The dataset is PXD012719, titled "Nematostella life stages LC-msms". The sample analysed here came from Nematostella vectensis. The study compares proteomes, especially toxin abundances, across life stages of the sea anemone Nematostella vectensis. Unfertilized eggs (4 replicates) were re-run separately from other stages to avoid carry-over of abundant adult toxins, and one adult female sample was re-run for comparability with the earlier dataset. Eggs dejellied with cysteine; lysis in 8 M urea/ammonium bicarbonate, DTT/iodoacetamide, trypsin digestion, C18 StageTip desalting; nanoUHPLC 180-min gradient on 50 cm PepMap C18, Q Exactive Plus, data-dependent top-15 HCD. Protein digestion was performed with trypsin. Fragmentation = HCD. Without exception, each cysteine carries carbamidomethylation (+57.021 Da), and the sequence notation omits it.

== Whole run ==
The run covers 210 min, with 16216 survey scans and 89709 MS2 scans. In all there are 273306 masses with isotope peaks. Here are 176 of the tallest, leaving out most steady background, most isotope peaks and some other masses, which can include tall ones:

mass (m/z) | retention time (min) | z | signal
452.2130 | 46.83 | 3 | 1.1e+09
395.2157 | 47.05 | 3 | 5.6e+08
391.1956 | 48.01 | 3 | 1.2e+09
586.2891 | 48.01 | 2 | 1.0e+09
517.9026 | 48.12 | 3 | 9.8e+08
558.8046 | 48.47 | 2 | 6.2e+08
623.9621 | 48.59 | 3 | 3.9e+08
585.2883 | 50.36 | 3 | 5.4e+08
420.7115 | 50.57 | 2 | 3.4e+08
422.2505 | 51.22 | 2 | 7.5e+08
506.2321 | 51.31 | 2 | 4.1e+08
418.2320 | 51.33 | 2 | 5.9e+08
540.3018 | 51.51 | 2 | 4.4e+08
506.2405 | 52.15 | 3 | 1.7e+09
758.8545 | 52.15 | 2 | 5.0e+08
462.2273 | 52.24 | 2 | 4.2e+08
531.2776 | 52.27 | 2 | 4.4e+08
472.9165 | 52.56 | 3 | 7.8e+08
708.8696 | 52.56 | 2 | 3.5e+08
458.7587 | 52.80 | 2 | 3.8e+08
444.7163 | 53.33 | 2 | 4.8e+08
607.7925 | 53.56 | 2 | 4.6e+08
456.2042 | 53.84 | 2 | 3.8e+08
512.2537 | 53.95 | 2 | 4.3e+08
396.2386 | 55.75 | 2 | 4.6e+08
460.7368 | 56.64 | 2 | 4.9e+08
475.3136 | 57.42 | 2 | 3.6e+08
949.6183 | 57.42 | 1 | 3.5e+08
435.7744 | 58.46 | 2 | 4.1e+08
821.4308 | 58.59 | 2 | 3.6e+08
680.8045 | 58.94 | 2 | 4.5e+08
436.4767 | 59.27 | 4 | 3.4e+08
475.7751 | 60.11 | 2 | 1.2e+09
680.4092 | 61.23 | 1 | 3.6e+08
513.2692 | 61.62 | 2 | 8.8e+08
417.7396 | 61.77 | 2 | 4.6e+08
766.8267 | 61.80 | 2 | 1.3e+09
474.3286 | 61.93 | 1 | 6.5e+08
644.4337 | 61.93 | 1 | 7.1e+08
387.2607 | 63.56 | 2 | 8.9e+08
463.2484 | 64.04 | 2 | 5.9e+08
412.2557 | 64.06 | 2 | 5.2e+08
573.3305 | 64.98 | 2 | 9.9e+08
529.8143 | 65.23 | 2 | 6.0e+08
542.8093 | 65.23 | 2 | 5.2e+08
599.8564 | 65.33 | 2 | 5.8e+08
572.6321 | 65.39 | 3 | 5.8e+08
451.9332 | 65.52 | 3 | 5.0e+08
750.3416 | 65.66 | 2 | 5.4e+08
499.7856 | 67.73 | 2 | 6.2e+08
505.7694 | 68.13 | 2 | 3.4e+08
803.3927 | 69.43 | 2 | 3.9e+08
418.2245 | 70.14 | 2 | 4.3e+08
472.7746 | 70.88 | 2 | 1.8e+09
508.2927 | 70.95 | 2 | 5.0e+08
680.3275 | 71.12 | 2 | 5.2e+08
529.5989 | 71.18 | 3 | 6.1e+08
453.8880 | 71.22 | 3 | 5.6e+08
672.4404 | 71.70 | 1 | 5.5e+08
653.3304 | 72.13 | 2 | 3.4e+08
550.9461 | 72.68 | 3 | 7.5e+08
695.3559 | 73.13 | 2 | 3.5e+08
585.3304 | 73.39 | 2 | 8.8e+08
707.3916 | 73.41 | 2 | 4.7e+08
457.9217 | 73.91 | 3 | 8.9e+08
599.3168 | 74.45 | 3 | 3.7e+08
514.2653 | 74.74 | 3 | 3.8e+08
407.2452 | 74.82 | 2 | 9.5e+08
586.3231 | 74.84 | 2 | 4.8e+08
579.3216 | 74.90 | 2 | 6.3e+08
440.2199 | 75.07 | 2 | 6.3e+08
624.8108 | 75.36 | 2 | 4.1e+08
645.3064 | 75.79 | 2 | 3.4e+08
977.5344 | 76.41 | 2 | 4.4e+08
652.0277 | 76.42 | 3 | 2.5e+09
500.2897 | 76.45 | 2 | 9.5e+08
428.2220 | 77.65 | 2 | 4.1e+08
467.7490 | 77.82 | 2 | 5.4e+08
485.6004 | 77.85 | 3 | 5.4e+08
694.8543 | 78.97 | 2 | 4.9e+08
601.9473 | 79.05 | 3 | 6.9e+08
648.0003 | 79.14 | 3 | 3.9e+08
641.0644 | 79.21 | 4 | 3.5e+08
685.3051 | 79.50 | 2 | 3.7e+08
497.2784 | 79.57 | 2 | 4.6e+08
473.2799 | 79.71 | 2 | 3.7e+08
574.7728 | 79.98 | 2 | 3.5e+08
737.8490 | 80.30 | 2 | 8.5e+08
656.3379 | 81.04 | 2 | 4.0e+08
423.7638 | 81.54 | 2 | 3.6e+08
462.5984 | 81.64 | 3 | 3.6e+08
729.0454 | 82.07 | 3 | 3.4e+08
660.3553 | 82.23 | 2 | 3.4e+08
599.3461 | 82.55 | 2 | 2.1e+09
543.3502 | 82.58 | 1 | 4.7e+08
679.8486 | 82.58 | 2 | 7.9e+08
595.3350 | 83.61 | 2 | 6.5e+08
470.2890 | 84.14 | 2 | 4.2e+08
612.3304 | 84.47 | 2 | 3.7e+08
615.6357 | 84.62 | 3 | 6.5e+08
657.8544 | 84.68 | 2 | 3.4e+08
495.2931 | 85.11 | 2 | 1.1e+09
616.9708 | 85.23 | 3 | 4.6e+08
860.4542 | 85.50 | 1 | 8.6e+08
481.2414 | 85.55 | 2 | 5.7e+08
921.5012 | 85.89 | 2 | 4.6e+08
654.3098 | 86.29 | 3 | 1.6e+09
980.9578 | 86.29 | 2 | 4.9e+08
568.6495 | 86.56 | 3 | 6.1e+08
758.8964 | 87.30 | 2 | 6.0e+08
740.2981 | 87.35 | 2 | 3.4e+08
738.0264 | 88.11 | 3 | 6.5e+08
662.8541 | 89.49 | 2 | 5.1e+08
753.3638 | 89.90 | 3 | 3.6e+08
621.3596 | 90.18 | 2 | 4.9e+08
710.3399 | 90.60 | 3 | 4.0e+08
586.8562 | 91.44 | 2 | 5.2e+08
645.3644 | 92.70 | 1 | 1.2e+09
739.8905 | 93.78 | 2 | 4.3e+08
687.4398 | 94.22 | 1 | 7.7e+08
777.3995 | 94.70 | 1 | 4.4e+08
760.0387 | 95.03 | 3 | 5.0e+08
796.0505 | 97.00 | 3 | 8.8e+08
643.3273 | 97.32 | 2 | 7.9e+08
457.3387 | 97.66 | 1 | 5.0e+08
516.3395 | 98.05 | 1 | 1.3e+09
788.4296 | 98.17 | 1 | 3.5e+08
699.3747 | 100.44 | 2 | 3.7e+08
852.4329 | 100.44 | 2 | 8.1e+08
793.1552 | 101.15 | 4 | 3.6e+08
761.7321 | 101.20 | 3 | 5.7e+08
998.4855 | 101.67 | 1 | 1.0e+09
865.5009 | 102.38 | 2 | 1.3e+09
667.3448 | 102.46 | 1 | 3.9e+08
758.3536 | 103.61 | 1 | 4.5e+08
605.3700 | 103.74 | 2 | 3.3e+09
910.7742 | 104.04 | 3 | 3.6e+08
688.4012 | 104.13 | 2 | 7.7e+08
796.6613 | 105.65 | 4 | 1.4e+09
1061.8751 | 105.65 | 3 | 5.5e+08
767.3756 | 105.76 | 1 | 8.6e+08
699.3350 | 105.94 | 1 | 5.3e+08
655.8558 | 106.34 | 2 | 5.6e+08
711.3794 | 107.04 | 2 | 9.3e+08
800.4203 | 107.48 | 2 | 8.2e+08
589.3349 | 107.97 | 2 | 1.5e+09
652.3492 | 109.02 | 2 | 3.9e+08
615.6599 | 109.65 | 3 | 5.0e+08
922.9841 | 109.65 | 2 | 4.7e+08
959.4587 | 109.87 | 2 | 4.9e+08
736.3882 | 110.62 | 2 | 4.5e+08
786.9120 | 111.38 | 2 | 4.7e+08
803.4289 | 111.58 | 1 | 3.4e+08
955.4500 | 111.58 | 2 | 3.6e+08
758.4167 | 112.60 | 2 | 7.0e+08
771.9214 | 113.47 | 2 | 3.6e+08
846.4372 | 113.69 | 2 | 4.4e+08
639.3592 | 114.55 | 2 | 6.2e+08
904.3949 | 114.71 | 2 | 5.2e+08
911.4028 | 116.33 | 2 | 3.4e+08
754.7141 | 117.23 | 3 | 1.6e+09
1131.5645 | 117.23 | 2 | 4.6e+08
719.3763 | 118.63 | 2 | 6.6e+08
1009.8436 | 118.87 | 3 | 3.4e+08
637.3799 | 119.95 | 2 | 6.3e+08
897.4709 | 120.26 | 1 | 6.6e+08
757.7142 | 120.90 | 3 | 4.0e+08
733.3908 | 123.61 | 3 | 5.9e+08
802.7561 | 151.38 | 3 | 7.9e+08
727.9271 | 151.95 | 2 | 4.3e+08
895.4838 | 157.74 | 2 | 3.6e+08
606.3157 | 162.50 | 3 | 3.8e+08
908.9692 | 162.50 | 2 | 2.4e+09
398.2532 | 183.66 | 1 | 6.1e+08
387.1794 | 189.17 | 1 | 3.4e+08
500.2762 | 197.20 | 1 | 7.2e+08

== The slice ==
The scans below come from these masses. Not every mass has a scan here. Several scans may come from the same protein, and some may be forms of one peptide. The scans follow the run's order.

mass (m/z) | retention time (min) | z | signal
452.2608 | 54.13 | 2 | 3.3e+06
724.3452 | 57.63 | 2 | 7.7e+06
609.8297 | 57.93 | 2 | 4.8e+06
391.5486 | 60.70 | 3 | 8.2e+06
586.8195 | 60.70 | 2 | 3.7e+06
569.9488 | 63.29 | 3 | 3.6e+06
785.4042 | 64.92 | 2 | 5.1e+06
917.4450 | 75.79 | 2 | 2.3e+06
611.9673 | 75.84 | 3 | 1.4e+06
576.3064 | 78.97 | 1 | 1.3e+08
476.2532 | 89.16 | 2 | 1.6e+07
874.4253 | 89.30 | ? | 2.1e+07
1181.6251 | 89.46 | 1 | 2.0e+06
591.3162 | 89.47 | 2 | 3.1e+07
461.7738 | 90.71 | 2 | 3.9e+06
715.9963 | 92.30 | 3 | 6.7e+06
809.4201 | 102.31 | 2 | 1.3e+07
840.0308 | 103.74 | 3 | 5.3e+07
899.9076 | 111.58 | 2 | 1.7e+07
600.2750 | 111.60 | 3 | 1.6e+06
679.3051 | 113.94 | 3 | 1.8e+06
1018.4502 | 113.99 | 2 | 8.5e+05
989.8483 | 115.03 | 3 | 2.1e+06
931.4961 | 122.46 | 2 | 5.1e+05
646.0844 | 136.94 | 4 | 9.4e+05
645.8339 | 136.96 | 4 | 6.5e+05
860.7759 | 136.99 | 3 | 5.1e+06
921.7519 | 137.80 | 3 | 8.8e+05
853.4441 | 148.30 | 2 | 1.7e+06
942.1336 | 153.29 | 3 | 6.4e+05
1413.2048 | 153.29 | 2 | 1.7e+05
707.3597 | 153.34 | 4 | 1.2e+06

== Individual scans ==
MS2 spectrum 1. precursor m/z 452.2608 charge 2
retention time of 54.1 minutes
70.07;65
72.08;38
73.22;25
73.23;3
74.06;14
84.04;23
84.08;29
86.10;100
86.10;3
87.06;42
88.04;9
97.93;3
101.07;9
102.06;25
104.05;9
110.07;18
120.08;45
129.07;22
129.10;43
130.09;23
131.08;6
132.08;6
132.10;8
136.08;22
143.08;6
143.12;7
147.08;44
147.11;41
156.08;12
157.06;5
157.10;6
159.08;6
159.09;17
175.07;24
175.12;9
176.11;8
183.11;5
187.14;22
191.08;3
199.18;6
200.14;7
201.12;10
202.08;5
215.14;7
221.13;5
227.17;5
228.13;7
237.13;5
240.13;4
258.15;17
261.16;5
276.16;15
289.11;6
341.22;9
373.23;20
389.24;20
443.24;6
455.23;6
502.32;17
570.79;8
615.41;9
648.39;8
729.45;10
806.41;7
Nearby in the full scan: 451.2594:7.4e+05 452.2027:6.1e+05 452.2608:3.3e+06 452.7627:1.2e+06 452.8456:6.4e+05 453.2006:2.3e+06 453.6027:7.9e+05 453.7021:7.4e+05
Putative peptide: SSNLLIEK
Match confidence: almost certain
Ions assigned:
mz,ion
84.04,imm(E-H2O)
84.08,imm(K-NH3)
86.10,imm(L/I)
87.06,imm(N)
102.06,imm(E)
129.10,y1-H2O
130.09,y1-NH3
147.08,a2
147.11,y1
157.06,b2-H2O
175.07,b2
258.15,y2-H2O
276.16,y2
289.11,b3
341.22,internal NLL
389.24,y3
502.32,y4
615.41,y5
729.45,y6

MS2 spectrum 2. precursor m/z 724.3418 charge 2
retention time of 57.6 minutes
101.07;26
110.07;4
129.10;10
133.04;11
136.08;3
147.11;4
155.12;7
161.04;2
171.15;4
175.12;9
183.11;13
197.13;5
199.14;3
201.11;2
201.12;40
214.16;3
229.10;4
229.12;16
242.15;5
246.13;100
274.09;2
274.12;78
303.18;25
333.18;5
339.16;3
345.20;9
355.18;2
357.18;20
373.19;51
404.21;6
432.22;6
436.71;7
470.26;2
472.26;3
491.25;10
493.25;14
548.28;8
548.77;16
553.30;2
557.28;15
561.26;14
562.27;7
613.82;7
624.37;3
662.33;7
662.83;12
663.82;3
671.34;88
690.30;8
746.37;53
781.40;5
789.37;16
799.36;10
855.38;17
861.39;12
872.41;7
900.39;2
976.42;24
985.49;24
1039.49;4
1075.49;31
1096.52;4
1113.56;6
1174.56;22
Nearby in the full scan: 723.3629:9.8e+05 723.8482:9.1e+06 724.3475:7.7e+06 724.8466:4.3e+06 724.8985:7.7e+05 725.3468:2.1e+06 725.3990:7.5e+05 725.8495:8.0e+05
Putative peptide: CLVVDDPSASAGEK
Match confidence: almost certain
Ions assigned:
mz,ion
129.10,y1-H2O
133.04,a1
147.11,y1
171.15,internal VV-CO
199.14,internal VV
246.13,a2
274.12,b2
333.18,y3
345.20,a3
355.18,b3-H2O
373.19,b3
404.21,y4
472.26,b4
491.25,y5
746.37,y8
799.36,b7
861.39,y9
976.42,y10
1075.49,y11
1174.56,y12

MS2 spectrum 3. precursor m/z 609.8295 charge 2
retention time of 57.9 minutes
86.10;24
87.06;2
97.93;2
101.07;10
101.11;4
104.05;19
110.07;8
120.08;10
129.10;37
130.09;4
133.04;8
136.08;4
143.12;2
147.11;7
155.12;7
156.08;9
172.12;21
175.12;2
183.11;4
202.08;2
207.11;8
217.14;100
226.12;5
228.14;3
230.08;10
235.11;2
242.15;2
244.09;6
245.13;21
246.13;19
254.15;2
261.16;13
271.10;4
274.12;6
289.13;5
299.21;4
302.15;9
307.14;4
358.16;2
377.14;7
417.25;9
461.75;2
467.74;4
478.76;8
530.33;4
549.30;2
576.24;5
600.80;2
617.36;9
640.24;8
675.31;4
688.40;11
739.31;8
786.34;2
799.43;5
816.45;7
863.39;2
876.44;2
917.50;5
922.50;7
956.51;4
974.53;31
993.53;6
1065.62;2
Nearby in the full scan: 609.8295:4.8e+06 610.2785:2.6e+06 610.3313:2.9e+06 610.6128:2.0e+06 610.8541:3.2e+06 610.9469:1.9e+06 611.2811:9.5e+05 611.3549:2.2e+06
Putative peptide: MIGTQASLGVNK
Match confidence: almost certain
Ions assigned:
mz,ion
86.10,imm(L/I)
87.06,imm(N)
101.07,imm(Q)
101.11,imm(K)
104.05,imm(M)
129.10,y1-H2O
130.09,y1-NH3
147.11,y1
217.14,a2
245.13,b2
261.16,y2
302.15,b3
417.25,y4
478.76,y10-H2O++
530.33,y5
617.36,y6
688.40,y7
799.43,y8-NH3
816.45,y8
917.50,y9
956.51,y10-H2O
974.53,y10

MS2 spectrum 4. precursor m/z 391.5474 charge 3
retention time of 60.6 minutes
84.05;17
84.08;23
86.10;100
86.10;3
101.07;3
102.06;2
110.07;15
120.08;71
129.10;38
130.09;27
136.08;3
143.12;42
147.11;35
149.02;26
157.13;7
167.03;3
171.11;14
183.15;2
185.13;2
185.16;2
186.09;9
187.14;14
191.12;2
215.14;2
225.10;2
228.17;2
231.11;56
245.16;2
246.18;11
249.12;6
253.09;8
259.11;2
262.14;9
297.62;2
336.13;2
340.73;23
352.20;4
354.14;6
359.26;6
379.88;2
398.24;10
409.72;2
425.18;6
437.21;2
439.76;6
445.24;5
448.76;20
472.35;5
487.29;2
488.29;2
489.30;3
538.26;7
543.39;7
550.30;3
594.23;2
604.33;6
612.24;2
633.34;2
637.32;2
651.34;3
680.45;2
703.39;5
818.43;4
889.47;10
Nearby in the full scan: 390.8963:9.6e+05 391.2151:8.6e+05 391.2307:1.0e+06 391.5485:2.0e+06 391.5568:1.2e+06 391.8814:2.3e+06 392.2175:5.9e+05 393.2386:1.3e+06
Putative peptide: EFTDHALIVK
Match confidence: almost certain
Ions assigned:
mz,ion
84.05,imm(E-H2O)
84.08,imm(K-NH3)
86.10,imm(L/I)
102.06,a1
110.07,imm(H)
120.08,imm(F)
129.10,y1-H2O
130.09,y1-NH3
147.11,y1
157.13,internal AL-CO
185.13,internal AL
225.10,internal DH-CO
228.17,y2-H2O
246.18,y2
249.12,a2
253.09,internal DH
259.11,b2-H2O
336.13,internal TDH-H2O
340.73,y6++
354.14,internal TDH
359.26,y3
398.24,y7++
425.18,internal TDHA
437.21,internal DHAL
439.76,y8-H2O++
448.76,y8++
472.35,y4
543.39,y5
612.24,b5-H2O
680.45,y6

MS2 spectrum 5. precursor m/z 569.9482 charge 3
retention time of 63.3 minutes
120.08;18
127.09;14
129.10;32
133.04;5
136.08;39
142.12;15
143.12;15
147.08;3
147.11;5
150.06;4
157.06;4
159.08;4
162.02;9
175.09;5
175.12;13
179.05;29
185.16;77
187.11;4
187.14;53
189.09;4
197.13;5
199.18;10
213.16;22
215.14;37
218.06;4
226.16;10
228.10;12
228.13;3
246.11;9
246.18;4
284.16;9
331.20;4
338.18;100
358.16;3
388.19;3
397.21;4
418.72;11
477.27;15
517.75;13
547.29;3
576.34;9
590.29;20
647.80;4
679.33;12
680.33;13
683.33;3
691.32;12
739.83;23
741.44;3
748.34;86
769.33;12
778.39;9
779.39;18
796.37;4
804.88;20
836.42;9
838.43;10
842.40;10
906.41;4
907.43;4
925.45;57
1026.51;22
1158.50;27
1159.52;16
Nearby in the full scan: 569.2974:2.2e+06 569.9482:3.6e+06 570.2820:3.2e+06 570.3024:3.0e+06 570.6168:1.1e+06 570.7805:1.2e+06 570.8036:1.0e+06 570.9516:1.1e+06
Putative peptide: VINSDVEDLNRDYR
Match confidence: almost certain
Ions assigned:
mz,ion
136.08,imm(Y)
175.12,y1
185.16,a2
213.16,b2
228.13,internal IN
338.18,y2
358.16,internal EDL
418.72,y6++
590.29,y9++
647.80,y10++
691.32,y11++
739.83,y12-NH3++
748.34,y12++
796.37,y13-NH3++
804.88,y13++

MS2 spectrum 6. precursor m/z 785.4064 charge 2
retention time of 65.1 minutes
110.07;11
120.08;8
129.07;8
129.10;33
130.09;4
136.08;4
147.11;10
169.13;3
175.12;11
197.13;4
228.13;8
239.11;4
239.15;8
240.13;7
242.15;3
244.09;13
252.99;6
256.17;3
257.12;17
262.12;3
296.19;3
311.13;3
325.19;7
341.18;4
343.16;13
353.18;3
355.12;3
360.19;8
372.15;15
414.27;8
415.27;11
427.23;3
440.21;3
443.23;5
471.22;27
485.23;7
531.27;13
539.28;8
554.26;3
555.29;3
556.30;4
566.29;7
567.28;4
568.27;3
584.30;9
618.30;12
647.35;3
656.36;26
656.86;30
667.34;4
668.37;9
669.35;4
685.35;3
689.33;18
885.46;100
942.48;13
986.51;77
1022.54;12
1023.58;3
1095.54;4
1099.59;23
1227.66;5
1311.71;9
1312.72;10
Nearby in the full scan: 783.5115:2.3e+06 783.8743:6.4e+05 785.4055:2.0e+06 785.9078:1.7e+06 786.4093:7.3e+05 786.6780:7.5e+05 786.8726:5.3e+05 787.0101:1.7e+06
Putative peptide: VDQQITPVASPVCR
Match confidence: almost certain
Ions assigned:
mz,ion
169.13,internal PV-CO
175.12,y1
197.13,internal PV
242.15,internal QI
244.09,internal DQ
257.12,internal QQ
343.16,b3
372.15,internal DQQ
443.23,y8++
471.22,b4
485.23,internal DQQI
531.27,y4
566.29,b5-H2O
567.28,b5-NH3
584.30,b5
618.30,y5
667.34,b6-H2O
669.35,y12-H2O++
685.35,b6
689.33,y6
885.46,y8
986.51,y9
1099.59,y10
1227.66,y11

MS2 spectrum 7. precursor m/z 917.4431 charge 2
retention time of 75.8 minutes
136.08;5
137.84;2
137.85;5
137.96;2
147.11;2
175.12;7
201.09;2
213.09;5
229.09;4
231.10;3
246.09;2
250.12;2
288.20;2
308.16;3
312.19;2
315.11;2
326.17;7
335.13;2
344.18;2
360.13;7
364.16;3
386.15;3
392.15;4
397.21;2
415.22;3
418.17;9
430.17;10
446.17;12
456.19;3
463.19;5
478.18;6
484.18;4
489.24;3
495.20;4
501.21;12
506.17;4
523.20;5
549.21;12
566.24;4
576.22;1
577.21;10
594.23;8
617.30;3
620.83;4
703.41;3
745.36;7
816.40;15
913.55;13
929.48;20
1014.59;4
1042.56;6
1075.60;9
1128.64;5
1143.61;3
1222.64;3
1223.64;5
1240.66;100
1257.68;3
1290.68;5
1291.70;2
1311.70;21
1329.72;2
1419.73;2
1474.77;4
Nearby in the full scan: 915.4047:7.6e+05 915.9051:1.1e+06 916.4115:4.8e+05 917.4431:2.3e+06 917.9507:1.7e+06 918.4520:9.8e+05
Putative peptide: MGGNYAPTILAQQNAER
Match confidence: highly likely
Ions assigned:
mz,ion
136.08,imm(Y)
175.12,y1
201.09,internal AE
229.09,internal GGN
246.09,b3
312.19,internal PTI
335.13,internal GNY
360.13,b4
392.15,internal GGNY
489.24,y4
495.20,a5
506.17,b5-NH3
523.20,b5
566.24,a6
576.22,b6-H2O
577.21,b6-NH3
594.23,b6
617.30,y5
620.83,y11++
745.36,y6
816.40,y7
929.48,y8
1042.56,y9
1143.61,y10
1222.64,y11-H2O
1223.64,y11-NH3
1240.66,y11
1311.70,y12
1474.77,y13

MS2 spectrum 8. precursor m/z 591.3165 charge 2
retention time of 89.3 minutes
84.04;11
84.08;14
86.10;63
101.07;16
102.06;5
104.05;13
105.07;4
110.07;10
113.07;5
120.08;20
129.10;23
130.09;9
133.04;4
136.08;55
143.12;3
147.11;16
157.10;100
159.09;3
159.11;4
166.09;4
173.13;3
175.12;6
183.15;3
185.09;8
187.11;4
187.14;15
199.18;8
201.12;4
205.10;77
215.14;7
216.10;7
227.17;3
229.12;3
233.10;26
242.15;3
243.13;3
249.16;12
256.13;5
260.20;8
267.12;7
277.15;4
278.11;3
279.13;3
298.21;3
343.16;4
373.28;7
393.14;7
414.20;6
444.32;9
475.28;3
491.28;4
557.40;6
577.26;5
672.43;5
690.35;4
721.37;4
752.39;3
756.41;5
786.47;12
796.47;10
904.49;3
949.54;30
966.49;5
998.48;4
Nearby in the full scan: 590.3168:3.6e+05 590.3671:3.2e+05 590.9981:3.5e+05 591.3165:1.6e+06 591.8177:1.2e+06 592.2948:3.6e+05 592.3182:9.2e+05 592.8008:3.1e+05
Putative peptide: TMYNDIALLK
Match confidence: almost certain
Ions assigned:
mz,ion
84.08,imm(K-NH3)
86.10,imm(L/I)
104.05,imm(M)
129.10,y1-H2O
130.09,y1-NH3
136.08,imm(Y)
147.11,y1
199.18,internal LL-CO
201.12,internal DI-CO
205.10,a2
227.17,internal LL
229.12,internal DI
233.10,b2
260.20,y2
278.11,internal YN
298.21,internal IAL
343.16,internal NDI
373.28,y3
393.14,internal YND
414.20,internal NDIA
444.32,y4
557.40,y5
672.43,y6
786.47,y7
949.54,y8

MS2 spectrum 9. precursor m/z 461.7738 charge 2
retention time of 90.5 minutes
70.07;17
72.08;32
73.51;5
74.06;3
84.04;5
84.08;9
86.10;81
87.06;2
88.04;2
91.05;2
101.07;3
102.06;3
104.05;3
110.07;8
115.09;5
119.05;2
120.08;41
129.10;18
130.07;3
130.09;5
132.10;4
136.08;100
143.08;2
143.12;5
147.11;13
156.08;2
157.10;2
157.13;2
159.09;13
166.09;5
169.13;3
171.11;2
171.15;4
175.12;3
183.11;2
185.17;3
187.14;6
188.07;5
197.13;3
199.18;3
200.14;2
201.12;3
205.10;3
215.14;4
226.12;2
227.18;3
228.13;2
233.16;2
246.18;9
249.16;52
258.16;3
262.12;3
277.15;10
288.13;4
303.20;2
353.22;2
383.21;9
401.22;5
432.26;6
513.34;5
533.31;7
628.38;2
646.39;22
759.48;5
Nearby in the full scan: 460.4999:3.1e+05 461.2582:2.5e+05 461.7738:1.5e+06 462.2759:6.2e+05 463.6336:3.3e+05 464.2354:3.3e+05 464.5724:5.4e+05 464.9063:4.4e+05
Putative peptide: YLLTWVK
Match confidence: highly likely
Ions assigned:
mz,ion
72.08,imm(V)
74.06,imm(T)
84.08,imm(K-NH3)
86.10,imm(L/I)
129.10,y1-H2O
130.09,y1-NH3
136.08,imm(Y)
147.11,y1
159.09,imm(W)
187.14,internal LT-CO
197.13,internal LT-H2O
199.18,internal LL-CO
215.14,internal LT
227.18,internal LL
246.18,y2
249.16,a2
277.15,b2
288.13,internal TW
383.21,internal LTW-H2O
401.22,internal LTW
432.26,y3
533.31,y4
628.38,y5-H2O
646.39,y5
759.48,y6

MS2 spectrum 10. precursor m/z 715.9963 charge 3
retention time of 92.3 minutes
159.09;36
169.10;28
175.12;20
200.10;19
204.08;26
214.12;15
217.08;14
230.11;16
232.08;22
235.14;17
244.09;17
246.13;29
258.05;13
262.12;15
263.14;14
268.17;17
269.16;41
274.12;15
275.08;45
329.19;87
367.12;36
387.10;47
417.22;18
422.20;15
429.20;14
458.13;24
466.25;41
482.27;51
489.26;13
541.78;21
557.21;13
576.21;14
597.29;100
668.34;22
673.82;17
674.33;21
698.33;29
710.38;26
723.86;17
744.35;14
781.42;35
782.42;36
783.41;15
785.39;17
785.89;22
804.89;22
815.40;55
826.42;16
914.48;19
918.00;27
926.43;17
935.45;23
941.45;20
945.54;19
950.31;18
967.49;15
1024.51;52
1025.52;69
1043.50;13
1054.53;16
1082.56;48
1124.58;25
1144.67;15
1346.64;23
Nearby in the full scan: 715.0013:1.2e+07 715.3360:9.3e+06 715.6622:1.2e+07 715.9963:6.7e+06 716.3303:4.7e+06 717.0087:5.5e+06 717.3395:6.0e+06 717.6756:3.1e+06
Putative peptide: CASQEAGMDLPAVFADPTHK at M+1
Match confidence: highly likely
Ions assigned:
mz,ion
204.08,a2
232.08,b2
482.27,y4
541.78,y10++
576.21,b5
668.34,y6
785.39,y15++
785.89,y15++ iso1
815.40,y7
914.48,y8
967.49,y9-H2O
1082.56,y10

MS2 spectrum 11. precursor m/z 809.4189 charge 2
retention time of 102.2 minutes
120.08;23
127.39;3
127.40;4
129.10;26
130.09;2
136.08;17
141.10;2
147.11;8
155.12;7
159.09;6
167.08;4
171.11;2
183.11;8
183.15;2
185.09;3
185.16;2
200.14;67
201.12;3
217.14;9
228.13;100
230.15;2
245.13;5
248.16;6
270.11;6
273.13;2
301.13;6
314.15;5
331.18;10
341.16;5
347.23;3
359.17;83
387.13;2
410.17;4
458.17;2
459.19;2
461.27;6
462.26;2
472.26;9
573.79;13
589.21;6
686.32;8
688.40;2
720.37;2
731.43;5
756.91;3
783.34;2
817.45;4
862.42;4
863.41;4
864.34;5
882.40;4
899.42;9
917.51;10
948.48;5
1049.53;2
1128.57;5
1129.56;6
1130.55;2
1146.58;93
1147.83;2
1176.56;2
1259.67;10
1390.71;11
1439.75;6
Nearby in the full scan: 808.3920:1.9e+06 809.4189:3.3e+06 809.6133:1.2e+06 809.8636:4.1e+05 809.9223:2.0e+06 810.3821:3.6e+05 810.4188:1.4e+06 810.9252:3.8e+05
Putative peptide: NIMIPTMENLNVTK
Match confidence: almost certain
Ions assigned:
mz,ion
129.10,y1-H2O
130.09,y1-NH3
147.11,y1
183.11,internal VT-H2O
200.14,a2
201.12,internal VT
217.14,internal IM-CO
228.13,b2
230.15,y2-H2O
245.13,internal IM
248.16,y2
331.18,a3
341.16,b3-H2O
347.23,y3
359.17,b3
459.19,internal PTME
461.27,y4
472.26,b4
573.79,y10++
686.32,internal PTMENL
688.40,y6
817.45,y7
948.48,y8
1049.53,y9
1128.57,y10-H2O
1129.56,y10-NH3
1146.58,y10
1259.67,y11
1390.71,y12

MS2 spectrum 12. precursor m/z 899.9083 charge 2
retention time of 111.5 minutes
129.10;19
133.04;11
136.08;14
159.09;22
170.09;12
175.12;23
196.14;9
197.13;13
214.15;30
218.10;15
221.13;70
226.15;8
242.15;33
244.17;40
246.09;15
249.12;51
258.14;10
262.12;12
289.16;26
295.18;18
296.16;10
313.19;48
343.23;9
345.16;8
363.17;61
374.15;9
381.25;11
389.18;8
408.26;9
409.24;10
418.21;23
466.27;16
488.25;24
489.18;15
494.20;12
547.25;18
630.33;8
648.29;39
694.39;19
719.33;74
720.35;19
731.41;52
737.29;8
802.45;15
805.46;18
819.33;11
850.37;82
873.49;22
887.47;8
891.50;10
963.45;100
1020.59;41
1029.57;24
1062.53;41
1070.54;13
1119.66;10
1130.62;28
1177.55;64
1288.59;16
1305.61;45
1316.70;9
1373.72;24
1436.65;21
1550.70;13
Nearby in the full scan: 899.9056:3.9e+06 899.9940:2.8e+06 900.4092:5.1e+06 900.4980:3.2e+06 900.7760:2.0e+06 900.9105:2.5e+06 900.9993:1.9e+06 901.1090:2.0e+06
Putative peptide: TFNMQDVLMATEENR
Match confidence: almost certain
Ions assigned:
mz,ion
175.12,y1
218.10,internal NM-CO
221.13,a2
246.09,internal NM
249.12,b2
262.12,internal FN
289.16,y2
345.16,b3-H2O
363.17,b3
374.15,internal NMQ
418.21,y3
489.18,internal NMQD
494.20,b4
547.25,y4
648.29,y5
719.33,y6
737.29,b6
819.33,b7-NH3
850.37,y7
963.45,y8
1062.53,y9
1177.55,y10
1288.59,y11-NH3
1305.61,y11
1436.65,y12
1550.70,y13

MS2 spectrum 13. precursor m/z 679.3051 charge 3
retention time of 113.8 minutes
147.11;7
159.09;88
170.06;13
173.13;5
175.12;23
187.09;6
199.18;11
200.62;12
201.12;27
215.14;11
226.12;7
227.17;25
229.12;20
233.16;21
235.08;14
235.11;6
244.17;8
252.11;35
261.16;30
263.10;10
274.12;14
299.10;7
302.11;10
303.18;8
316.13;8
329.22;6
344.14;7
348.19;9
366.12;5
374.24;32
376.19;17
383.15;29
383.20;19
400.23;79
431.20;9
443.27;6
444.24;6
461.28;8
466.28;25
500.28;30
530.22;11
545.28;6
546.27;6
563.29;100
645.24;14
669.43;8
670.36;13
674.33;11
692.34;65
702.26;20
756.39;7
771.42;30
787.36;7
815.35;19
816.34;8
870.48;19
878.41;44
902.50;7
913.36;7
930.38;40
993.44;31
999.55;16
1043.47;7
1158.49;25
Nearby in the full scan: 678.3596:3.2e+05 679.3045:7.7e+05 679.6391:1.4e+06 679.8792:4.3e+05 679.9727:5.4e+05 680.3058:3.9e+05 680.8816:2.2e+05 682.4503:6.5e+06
Putative peptide: NHMFDGLDLDWEYPGAR
Match confidence: almost certain
Ions assigned:
mz,ion
159.09,imm(W)
175.12,y1
200.62,y4++
201.12,internal LD-CO
226.12,internal PGA
229.12,internal LD
235.08,b2-NH3
235.11,internal FD-CO
252.11,b2
263.10,internal FD
274.12,internal DW-CO
302.11,internal DW
303.18,y3
316.13,internal WE
344.14,internal DLD
366.12,b3-NH3
383.15,b3
383.20,y4-NH3
400.23,y4
431.20,y7-NH3++
530.22,b4
546.27,y5-NH3
563.29,y5
645.24,b5
674.33,y6-H2O
692.34,y6
702.26,b6
787.36,a7
815.35,b7
878.41,y7
930.38,b8
993.44,y8
1043.47,b9
1158.49,b10

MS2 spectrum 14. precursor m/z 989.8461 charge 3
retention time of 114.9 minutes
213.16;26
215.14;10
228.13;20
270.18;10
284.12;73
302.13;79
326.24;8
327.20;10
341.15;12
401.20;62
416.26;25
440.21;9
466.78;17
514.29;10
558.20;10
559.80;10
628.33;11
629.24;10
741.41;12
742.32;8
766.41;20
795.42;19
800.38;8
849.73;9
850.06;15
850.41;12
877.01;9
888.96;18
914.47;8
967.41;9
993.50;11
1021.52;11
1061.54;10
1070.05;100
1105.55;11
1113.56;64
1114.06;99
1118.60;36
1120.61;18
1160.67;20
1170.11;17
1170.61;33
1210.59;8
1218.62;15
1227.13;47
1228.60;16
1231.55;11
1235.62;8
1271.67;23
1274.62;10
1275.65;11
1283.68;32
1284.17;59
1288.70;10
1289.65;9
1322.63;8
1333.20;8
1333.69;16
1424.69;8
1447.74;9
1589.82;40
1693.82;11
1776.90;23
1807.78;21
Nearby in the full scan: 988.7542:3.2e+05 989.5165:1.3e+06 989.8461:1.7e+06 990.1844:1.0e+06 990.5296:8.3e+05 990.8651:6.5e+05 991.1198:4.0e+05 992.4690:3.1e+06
Putative peptide: DSVVINLSPGFTFPKEDFSNKLDQIR at M+1
Match confidence: highly likely
Ions assigned:
mz,ion
213.16,internal VI
228.13,internal IN
284.12,b3-H2O
302.13,b3
327.20,internal VIN
401.20,b4
416.26,y3
514.29,b5
628.33,b6
741.41,b7
795.42,y13++
1021.52,y17++
1061.54,y18-NH3++
1070.05,y18++
1113.56,y19++
1114.06,y19++ iso1
1120.61,y9
1170.11,y20++
1170.61,y20++ iso1
1218.62,b22++
1227.13,y21++
1235.62,y10
1283.68,y22++
1333.20,y23++
1589.82,y13

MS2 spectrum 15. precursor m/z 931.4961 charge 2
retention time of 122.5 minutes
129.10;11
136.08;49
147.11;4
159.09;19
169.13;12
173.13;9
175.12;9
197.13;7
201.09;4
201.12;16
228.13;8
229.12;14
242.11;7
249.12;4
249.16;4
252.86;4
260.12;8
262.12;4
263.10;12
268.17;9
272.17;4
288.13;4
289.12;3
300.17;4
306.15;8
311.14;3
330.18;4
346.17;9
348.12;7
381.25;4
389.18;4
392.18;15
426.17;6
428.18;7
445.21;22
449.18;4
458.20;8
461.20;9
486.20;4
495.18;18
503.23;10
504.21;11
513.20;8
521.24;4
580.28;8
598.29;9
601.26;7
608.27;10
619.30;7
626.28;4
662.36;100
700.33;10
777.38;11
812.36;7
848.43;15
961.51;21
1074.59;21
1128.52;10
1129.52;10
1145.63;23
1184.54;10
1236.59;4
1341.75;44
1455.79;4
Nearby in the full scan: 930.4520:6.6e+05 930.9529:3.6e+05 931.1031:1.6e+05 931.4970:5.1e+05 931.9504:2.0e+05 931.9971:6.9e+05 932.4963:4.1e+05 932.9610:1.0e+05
Putative peptide: TGTFNPVALLADPQYVR
Match confidence: almost certain
Ions assigned:
mz,ion
136.08,imm(Y)
169.13,internal PV-CO
175.12,y1
197.13,internal PV
242.11,b3-H2O
249.12,internal TF
260.12,b3
262.12,internal FN
268.17,internal PVA
288.13,internal GTF-H2O
306.15,internal GTF
381.25,internal PVAL
389.18,b4-H2O
503.23,b5-H2O
504.21,b5-NH3
521.24,b5
601.26,b6-NH3
662.36,y5
700.33,b7-NH3
777.38,y6
848.43,y7
961.51,y8
1074.59,y9
1145.63,y10
1341.75,y12
1455.79,y13

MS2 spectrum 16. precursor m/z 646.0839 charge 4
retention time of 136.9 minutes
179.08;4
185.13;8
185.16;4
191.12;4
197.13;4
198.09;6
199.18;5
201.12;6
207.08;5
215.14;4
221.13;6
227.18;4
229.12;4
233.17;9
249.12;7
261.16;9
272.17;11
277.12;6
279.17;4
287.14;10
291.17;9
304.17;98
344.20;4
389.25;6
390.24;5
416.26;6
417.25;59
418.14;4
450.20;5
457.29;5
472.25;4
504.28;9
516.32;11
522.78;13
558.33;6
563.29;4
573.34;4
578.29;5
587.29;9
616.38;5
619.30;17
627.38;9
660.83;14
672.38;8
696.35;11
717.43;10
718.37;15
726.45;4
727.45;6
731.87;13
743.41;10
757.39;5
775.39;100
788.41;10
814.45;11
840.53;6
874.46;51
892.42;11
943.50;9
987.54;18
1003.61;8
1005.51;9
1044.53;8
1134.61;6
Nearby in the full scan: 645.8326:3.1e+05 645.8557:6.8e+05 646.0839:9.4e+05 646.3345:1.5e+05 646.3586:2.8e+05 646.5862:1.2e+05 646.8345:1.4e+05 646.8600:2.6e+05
Putative peptide: FTLLCQELLAAFETEAANTGKPR at M+1
Match confidence: almost certain
Ions assigned:
mz,ion
221.13,a2
249.12,b2
272.17,y2
287.14,internal ANT
344.20,b3-H2O
418.14,internal CQE
457.29,y4
472.25,y9++
522.78,y10++
558.33,y5
578.29,y11-H2O++
587.29,y11++
660.83,y12++
672.38,y6
696.35,y13++
731.87,y14++
743.41,y7
788.41,y15++
814.45,y8
892.42,b7
943.50,y9
1005.51,b8
1044.53,y10

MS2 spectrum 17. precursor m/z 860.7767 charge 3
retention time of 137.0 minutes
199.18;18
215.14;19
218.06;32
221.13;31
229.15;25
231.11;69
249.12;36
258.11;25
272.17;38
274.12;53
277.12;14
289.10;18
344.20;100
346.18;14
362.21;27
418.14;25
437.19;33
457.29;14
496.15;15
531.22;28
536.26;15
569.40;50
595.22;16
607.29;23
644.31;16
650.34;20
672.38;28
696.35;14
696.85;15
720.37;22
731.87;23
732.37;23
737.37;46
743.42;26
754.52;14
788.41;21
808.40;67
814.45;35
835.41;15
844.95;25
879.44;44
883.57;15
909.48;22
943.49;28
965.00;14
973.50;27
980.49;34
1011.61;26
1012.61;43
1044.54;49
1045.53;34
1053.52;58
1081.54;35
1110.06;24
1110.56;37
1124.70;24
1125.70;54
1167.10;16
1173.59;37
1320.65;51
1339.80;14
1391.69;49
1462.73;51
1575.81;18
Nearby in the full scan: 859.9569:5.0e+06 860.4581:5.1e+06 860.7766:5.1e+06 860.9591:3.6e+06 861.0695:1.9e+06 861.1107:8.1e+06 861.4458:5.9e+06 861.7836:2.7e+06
Putative peptide: FTLLCQELLAAFETEAANTGKPR
Match confidence: almost certain
Ions assigned:
mz,ion
215.14,internal TL
221.13,a2
231.11,b2-H2O
249.12,b2
258.11,internal QE
272.17,y2
277.12,internal FE
289.10,internal CQ
344.20,b3-H2O
362.21,b3
418.14,internal CQE
457.29,y4
531.22,internal LCQE
672.38,y6
696.35,y13++
696.85,y13++ iso1
731.87,y14++
732.37,y14++ iso1
743.42,y7
788.41,y15++
814.45,y8
844.95,y16++
909.48,y17++
943.49,y9
965.00,y18-NH3++
973.50,y18++
1044.54,y10
1053.52,y19++
1110.06,y20++
1110.56,y20++ iso1
1173.59,y11
1320.65,y12
1391.69,y13
1462.73,y14
1575.81,y15
Probable co-eluting peptide: LCYVALDFEQEMTTAASSSSLEK/3 at m/z 860.73, with b2 274.12, b3 437.19, b4 536.26, b5 607.29, y6 650.34, b6 720.37, y7 737.37, y8 808.40, b7 835.41, y9 879.44, y10 980.49, y11 1081.54

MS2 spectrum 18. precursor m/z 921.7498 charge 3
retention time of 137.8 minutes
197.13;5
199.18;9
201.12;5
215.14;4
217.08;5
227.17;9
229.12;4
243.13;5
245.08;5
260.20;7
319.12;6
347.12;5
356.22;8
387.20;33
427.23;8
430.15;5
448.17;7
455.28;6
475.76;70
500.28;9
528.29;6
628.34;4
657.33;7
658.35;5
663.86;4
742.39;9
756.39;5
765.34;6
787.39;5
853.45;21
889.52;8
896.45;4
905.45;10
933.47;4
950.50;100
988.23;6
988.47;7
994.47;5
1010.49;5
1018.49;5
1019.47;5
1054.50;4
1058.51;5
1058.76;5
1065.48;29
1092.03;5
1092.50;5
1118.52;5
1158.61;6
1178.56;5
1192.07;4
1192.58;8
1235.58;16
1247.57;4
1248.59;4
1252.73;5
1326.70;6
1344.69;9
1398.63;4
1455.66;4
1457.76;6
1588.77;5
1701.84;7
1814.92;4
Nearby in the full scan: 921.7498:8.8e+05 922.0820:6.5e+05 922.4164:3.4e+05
Putative peptide: CWTLFGPMVTDGYGICYNQLPDR
Match confidence: almost certain
Ions assigned:
mz,ion
319.12,a2
347.12,b2
387.20,y3
430.15,b3-H2O
448.17,b3
500.28,y4
628.34,y5
742.39,y6
765.34,b6
905.45,y7
1019.47,y18-H2O++
1065.48,y8
1092.50,b9
1178.56,y9
1235.58,y10
1398.63,y11
1455.66,y12

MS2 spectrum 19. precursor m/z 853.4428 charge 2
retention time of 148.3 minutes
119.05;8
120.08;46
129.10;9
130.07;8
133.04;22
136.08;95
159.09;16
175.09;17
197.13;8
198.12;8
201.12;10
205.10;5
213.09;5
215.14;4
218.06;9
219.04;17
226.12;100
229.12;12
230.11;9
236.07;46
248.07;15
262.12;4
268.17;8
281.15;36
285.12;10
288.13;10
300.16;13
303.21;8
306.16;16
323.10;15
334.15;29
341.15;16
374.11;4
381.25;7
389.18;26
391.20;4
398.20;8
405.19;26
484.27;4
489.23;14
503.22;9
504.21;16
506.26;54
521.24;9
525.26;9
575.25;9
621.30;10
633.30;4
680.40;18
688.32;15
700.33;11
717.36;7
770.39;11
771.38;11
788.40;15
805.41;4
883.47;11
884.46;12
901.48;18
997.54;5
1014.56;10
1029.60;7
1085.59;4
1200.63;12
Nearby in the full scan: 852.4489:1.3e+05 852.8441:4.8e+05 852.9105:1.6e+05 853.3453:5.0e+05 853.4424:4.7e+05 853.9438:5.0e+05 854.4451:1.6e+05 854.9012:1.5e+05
Relative to scan 15, this peptide measures about 156.11 Da lighter. Recurring here: that scan's b5. Moved by the same mass: scan 15's y5 to 506.26 (y4 here), y8 to 805.41 (y7 here).
Putative peptide: TGTFNPVALLADPQYV
Match confidence: almost certain
Ions assigned:
mz,ion
120.08,imm(F)
136.08,imm(Y)
197.13,internal PV
198.12,internal PQ-CO
213.09,internal DP
226.12,internal PQ
262.12,internal FN
268.17,internal PVA
281.15,y2
300.16,internal LAD
341.15,internal DPQ
381.25,internal PVAL
389.18,b4-H2O
391.20,y3-H2O
489.23,y4-NH3
503.22,b5-H2O
504.21,b5-NH3
506.26,y4
521.24,b5
621.30,y5
700.33,b7-NH3
717.36,b7
770.39,b8-H2O
771.38,b8-NH3
788.40,b8
805.41,y7
883.47,b9-H2O
884.46,b9-NH3
901.48,b9
997.54,b10-NH3
1014.56,b10
1085.59,b11
1200.63,b12

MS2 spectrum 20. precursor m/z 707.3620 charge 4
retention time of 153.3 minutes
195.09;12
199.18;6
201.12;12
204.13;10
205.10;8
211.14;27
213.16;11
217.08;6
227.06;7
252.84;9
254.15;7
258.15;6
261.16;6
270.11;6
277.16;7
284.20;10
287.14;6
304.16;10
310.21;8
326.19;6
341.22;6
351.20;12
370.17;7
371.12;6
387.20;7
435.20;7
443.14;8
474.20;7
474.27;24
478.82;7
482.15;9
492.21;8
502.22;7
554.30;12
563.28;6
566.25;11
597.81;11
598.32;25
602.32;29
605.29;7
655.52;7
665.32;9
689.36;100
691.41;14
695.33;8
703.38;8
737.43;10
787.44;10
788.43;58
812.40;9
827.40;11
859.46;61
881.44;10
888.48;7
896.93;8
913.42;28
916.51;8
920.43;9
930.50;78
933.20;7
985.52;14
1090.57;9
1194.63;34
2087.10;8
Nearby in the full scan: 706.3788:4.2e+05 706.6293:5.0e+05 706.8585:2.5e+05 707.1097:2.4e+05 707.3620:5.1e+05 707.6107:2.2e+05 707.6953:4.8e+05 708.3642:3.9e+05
Putative peptide: GFDTALSDLFGLGSGVSGNVAAVSQAVER at M+2
Match confidence: highly likely
Ions assigned:
mz,ion
201.12,internal LS
205.10,b2
217.08,internal DT
258.15,internal LGS
261.16,internal LF
287.14,y2-NH3
304.16,y2
474.20,b5-H2O
474.27,y4
492.21,b5
602.32,y5
605.29,b6
689.36,y6
788.43,y7
859.46,y8
920.43,b9
930.50,y9

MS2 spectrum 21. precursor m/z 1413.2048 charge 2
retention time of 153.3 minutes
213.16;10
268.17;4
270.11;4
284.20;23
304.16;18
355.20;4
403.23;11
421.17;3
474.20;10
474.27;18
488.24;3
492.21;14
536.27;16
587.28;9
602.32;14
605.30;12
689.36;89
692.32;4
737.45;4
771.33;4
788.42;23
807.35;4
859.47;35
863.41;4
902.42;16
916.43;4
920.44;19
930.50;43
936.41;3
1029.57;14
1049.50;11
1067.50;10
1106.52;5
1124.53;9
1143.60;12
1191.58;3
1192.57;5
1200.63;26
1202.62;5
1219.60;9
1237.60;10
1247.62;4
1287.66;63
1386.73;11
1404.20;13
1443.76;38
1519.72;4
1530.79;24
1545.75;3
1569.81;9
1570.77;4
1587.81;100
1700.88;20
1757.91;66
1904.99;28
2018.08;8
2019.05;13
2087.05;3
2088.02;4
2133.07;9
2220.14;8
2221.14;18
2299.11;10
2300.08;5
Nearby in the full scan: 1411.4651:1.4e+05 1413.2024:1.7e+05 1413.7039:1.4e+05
Putative peptide: GFDTALSDLFGLGSGVSGNVAAVSQAVER at M+1
Match confidence: almost certain
Ions assigned:
mz,ion
304.16,y2
403.23,y3
421.17,b4
474.20,b5-H2O
474.27,y4
492.21,b5
587.28,b6-H2O
602.32,y5
605.30,b6
689.36,y6
692.32,b7
788.42,y7
807.35,b8
859.47,y8
902.42,b9-H2O
920.44,b9
930.50,y9
1029.57,y10
1049.50,b10-H2O
1067.50,b10
1106.52,b11-H2O
1124.53,b11
1143.60,y11
1200.63,y12
1202.62,y25++
1219.60,b12-H2O
1237.60,b12
1287.66,y13
1386.73,y14
1404.20,parent-NH3++
1443.76,y15
1519.72,b16-H2O
1530.79,y16
1569.81,y17-H2O
1570.77,y17-NH3
1587.81,y17
1700.88,y18
1757.91,y19
1904.99,y20
2018.08,y21
2133.07,y22
2220.14,y23
2221.14,y23 iso1

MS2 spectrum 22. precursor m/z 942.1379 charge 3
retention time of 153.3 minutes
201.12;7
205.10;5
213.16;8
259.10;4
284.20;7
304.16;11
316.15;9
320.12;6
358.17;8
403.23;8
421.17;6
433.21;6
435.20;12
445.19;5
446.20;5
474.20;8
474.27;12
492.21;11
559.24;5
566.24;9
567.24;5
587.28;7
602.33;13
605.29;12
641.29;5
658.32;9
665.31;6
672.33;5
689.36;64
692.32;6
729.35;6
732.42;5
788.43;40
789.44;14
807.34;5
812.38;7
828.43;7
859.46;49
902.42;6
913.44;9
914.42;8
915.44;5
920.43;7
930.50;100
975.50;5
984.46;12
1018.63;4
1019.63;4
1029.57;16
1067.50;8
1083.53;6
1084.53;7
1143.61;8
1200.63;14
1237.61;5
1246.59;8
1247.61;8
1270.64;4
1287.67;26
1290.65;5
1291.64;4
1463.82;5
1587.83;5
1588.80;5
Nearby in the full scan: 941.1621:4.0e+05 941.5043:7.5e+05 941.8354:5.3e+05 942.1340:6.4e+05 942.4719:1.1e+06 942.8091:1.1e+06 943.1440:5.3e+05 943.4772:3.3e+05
Putative peptide: GFDTALSDLFGLGSGVSGNVAAVSQAVER
Match confidence: almost certain
Ions assigned:
mz,ion
201.12,internal LS
205.10,b2
259.10,internal SGN
304.16,y2
316.15,internal LSD
320.12,b3
358.17,internal VSGN
403.23,y3
421.17,b4
433.21,internal DLFG
474.20,b5-H2O
474.27,y4
492.21,b5
587.28,b6-H2O
602.33,y5
605.29,b6
672.33,y6-NH3
689.36,y6
692.32,b7
788.43,y7
807.34,b8
859.46,y8
920.43,b9
930.50,y9
1029.57,y10
1067.50,b10
1143.61,y11
1200.63,y12
1237.61,b12
1270.64,y13-NH3
1287.67,y13
Probable co-eluting peptide: VLALKPDPLASLEDIYVATFVMCQK/3 at m/z 941.17, with b2 213.16, b3 284.20, y3 435.20, y4 566.24, y5 665.31, y6 812.38, y8 984.46, b10 1018.63, y9 1083.53, y10 1246.59

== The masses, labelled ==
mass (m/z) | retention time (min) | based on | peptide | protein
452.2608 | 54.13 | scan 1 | SSNLLIEK | v1g246094
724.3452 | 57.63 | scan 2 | CLVVDDPSASAGEK | Mutator-like transposase domain-containing protein (A7SH47)
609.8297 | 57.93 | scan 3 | MIGTQASLGVNK | v1g246094
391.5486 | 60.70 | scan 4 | EFTDHALIVK | a variant or close relative of v1g246094
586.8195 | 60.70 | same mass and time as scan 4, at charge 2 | EFTDHALIVK | a variant or close relative of v1g246094
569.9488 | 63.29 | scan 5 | VINSDVEDLNRDYR | Mutator-like transposase domain-containing protein (A7SH47)
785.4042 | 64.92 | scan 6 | VDQQITPVASPVCR | Mutator-like transposase domain-containing protein (A7SH47)
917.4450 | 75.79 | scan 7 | MGGNYAPTILAQQNAER | v1g246094
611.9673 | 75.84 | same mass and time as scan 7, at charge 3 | MGGNYAPTILAQQNAER | v1g246094
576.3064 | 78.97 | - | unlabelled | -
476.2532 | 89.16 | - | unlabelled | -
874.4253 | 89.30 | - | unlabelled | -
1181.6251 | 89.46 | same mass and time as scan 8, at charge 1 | TMYNDIALLK | trypsinC
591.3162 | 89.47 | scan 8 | TMYNDIALLK | trypsinC
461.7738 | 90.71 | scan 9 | YLLTWVK | trypsinC
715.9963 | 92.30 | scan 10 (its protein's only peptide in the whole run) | CASQEAGMDLPAVFADPTHK at M+1 | Choline/carnitine acyltransferase domain-containing protein (A7RW66) (rests on one peptide)
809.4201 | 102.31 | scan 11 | NIMIPTMENLNVTK | v1g246094
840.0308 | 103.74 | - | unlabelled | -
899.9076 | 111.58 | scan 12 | TFNMQDVLMATEENR | v1g246094
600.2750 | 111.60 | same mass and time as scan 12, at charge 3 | TFNMQDVLMATEENR | v1g246094
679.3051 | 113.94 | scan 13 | NHMFDGLDLDWEYPGAR | GH18 domain-containing protein (A7RYX1)
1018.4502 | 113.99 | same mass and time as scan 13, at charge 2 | NHMFDGLDLDWEYPGAR | GH18 domain-containing protein (A7RYX1)
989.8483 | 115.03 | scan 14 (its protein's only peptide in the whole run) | DSVVINLSPGFTFPKEDFSNKLDQIR at M+1 | Choline/carnitine acyltransferase domain-containing protein (A7RW66) (rests on one peptide)
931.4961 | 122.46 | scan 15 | TGTFNPVALLADPQYVR | v1g246094
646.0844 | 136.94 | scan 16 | FTLLCQELLAAFETEAANTGKPR at M+1 | GH18 domain-containing protein (A7RYX1)
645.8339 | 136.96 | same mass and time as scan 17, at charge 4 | FTLLCQELLAAFETEAANTGKPR | GH18 domain-containing protein (A7RYX1)
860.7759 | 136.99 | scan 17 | FTLLCQELLAAFETEAANTGKPR | GH18 domain-containing protein (A7RYX1)
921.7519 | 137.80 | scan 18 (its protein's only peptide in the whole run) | CWTLFGPMVTDGYGICYNQLPDR | Choline/carnitine acyltransferase domain-containing protein (A7RW66) (rests on one peptide)
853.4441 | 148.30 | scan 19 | TGTFNPVALLADPQYV | v1g246094
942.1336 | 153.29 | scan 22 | GFDTALSDLFGLGSGVSGNVAAVSQAVER | Mutator-like transposase domain-containing protein (A7SH47)
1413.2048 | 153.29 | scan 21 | GFDTALSDLFGLGSGVSGNVAAVSQAVER at M+1 | Mutator-like transposase domain-containing protein (A7SH47)
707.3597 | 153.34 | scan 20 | GFDTALSDLFGLGSGVSGNVAAVSQAVER at M+2 | Mutator-like transposase domain-containing protein (A7SH47)

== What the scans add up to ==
- Scans 1, 3, 4, 7, 11, 12, 15 and 19: 8 peptides of Branched-chain-amino-acid aminotransferase (v1g246094, A7SLW1) or of its close relatives.
- Scans 2, 5, 6, 20, 21 and 22: 4 peptides of Mutator-like transposase domain-containing protein (NEMVEDRAFT_v1g245240, A7SH47). These scans cover residues 280-322, 388-401 and 479-492 of its 680 residues.
- Scans 8 and 9: 2 peptides of Trypsin-containing gene product C (trypsinC, A0A1T4JGY3). These scans cover residues 130-139 and 268-274 of its 280 residues.
- Scans 10, 14 and 18: 3 peptides of Choline/carnitine acyltransferase domain-containing protein (NEMVEDRAFT_v1g163430, A7RW66). These scans cover residues 83-108, 499-518 and 536-558 of its 597 residues.
- Scans 13, 16 and 17: 2 peptides of GH18 domain-containing protein (NEMVEDRAFT_v1g98290, A7RYX1). These scans cover residues 104-120 and 130-152 of its 345 residues.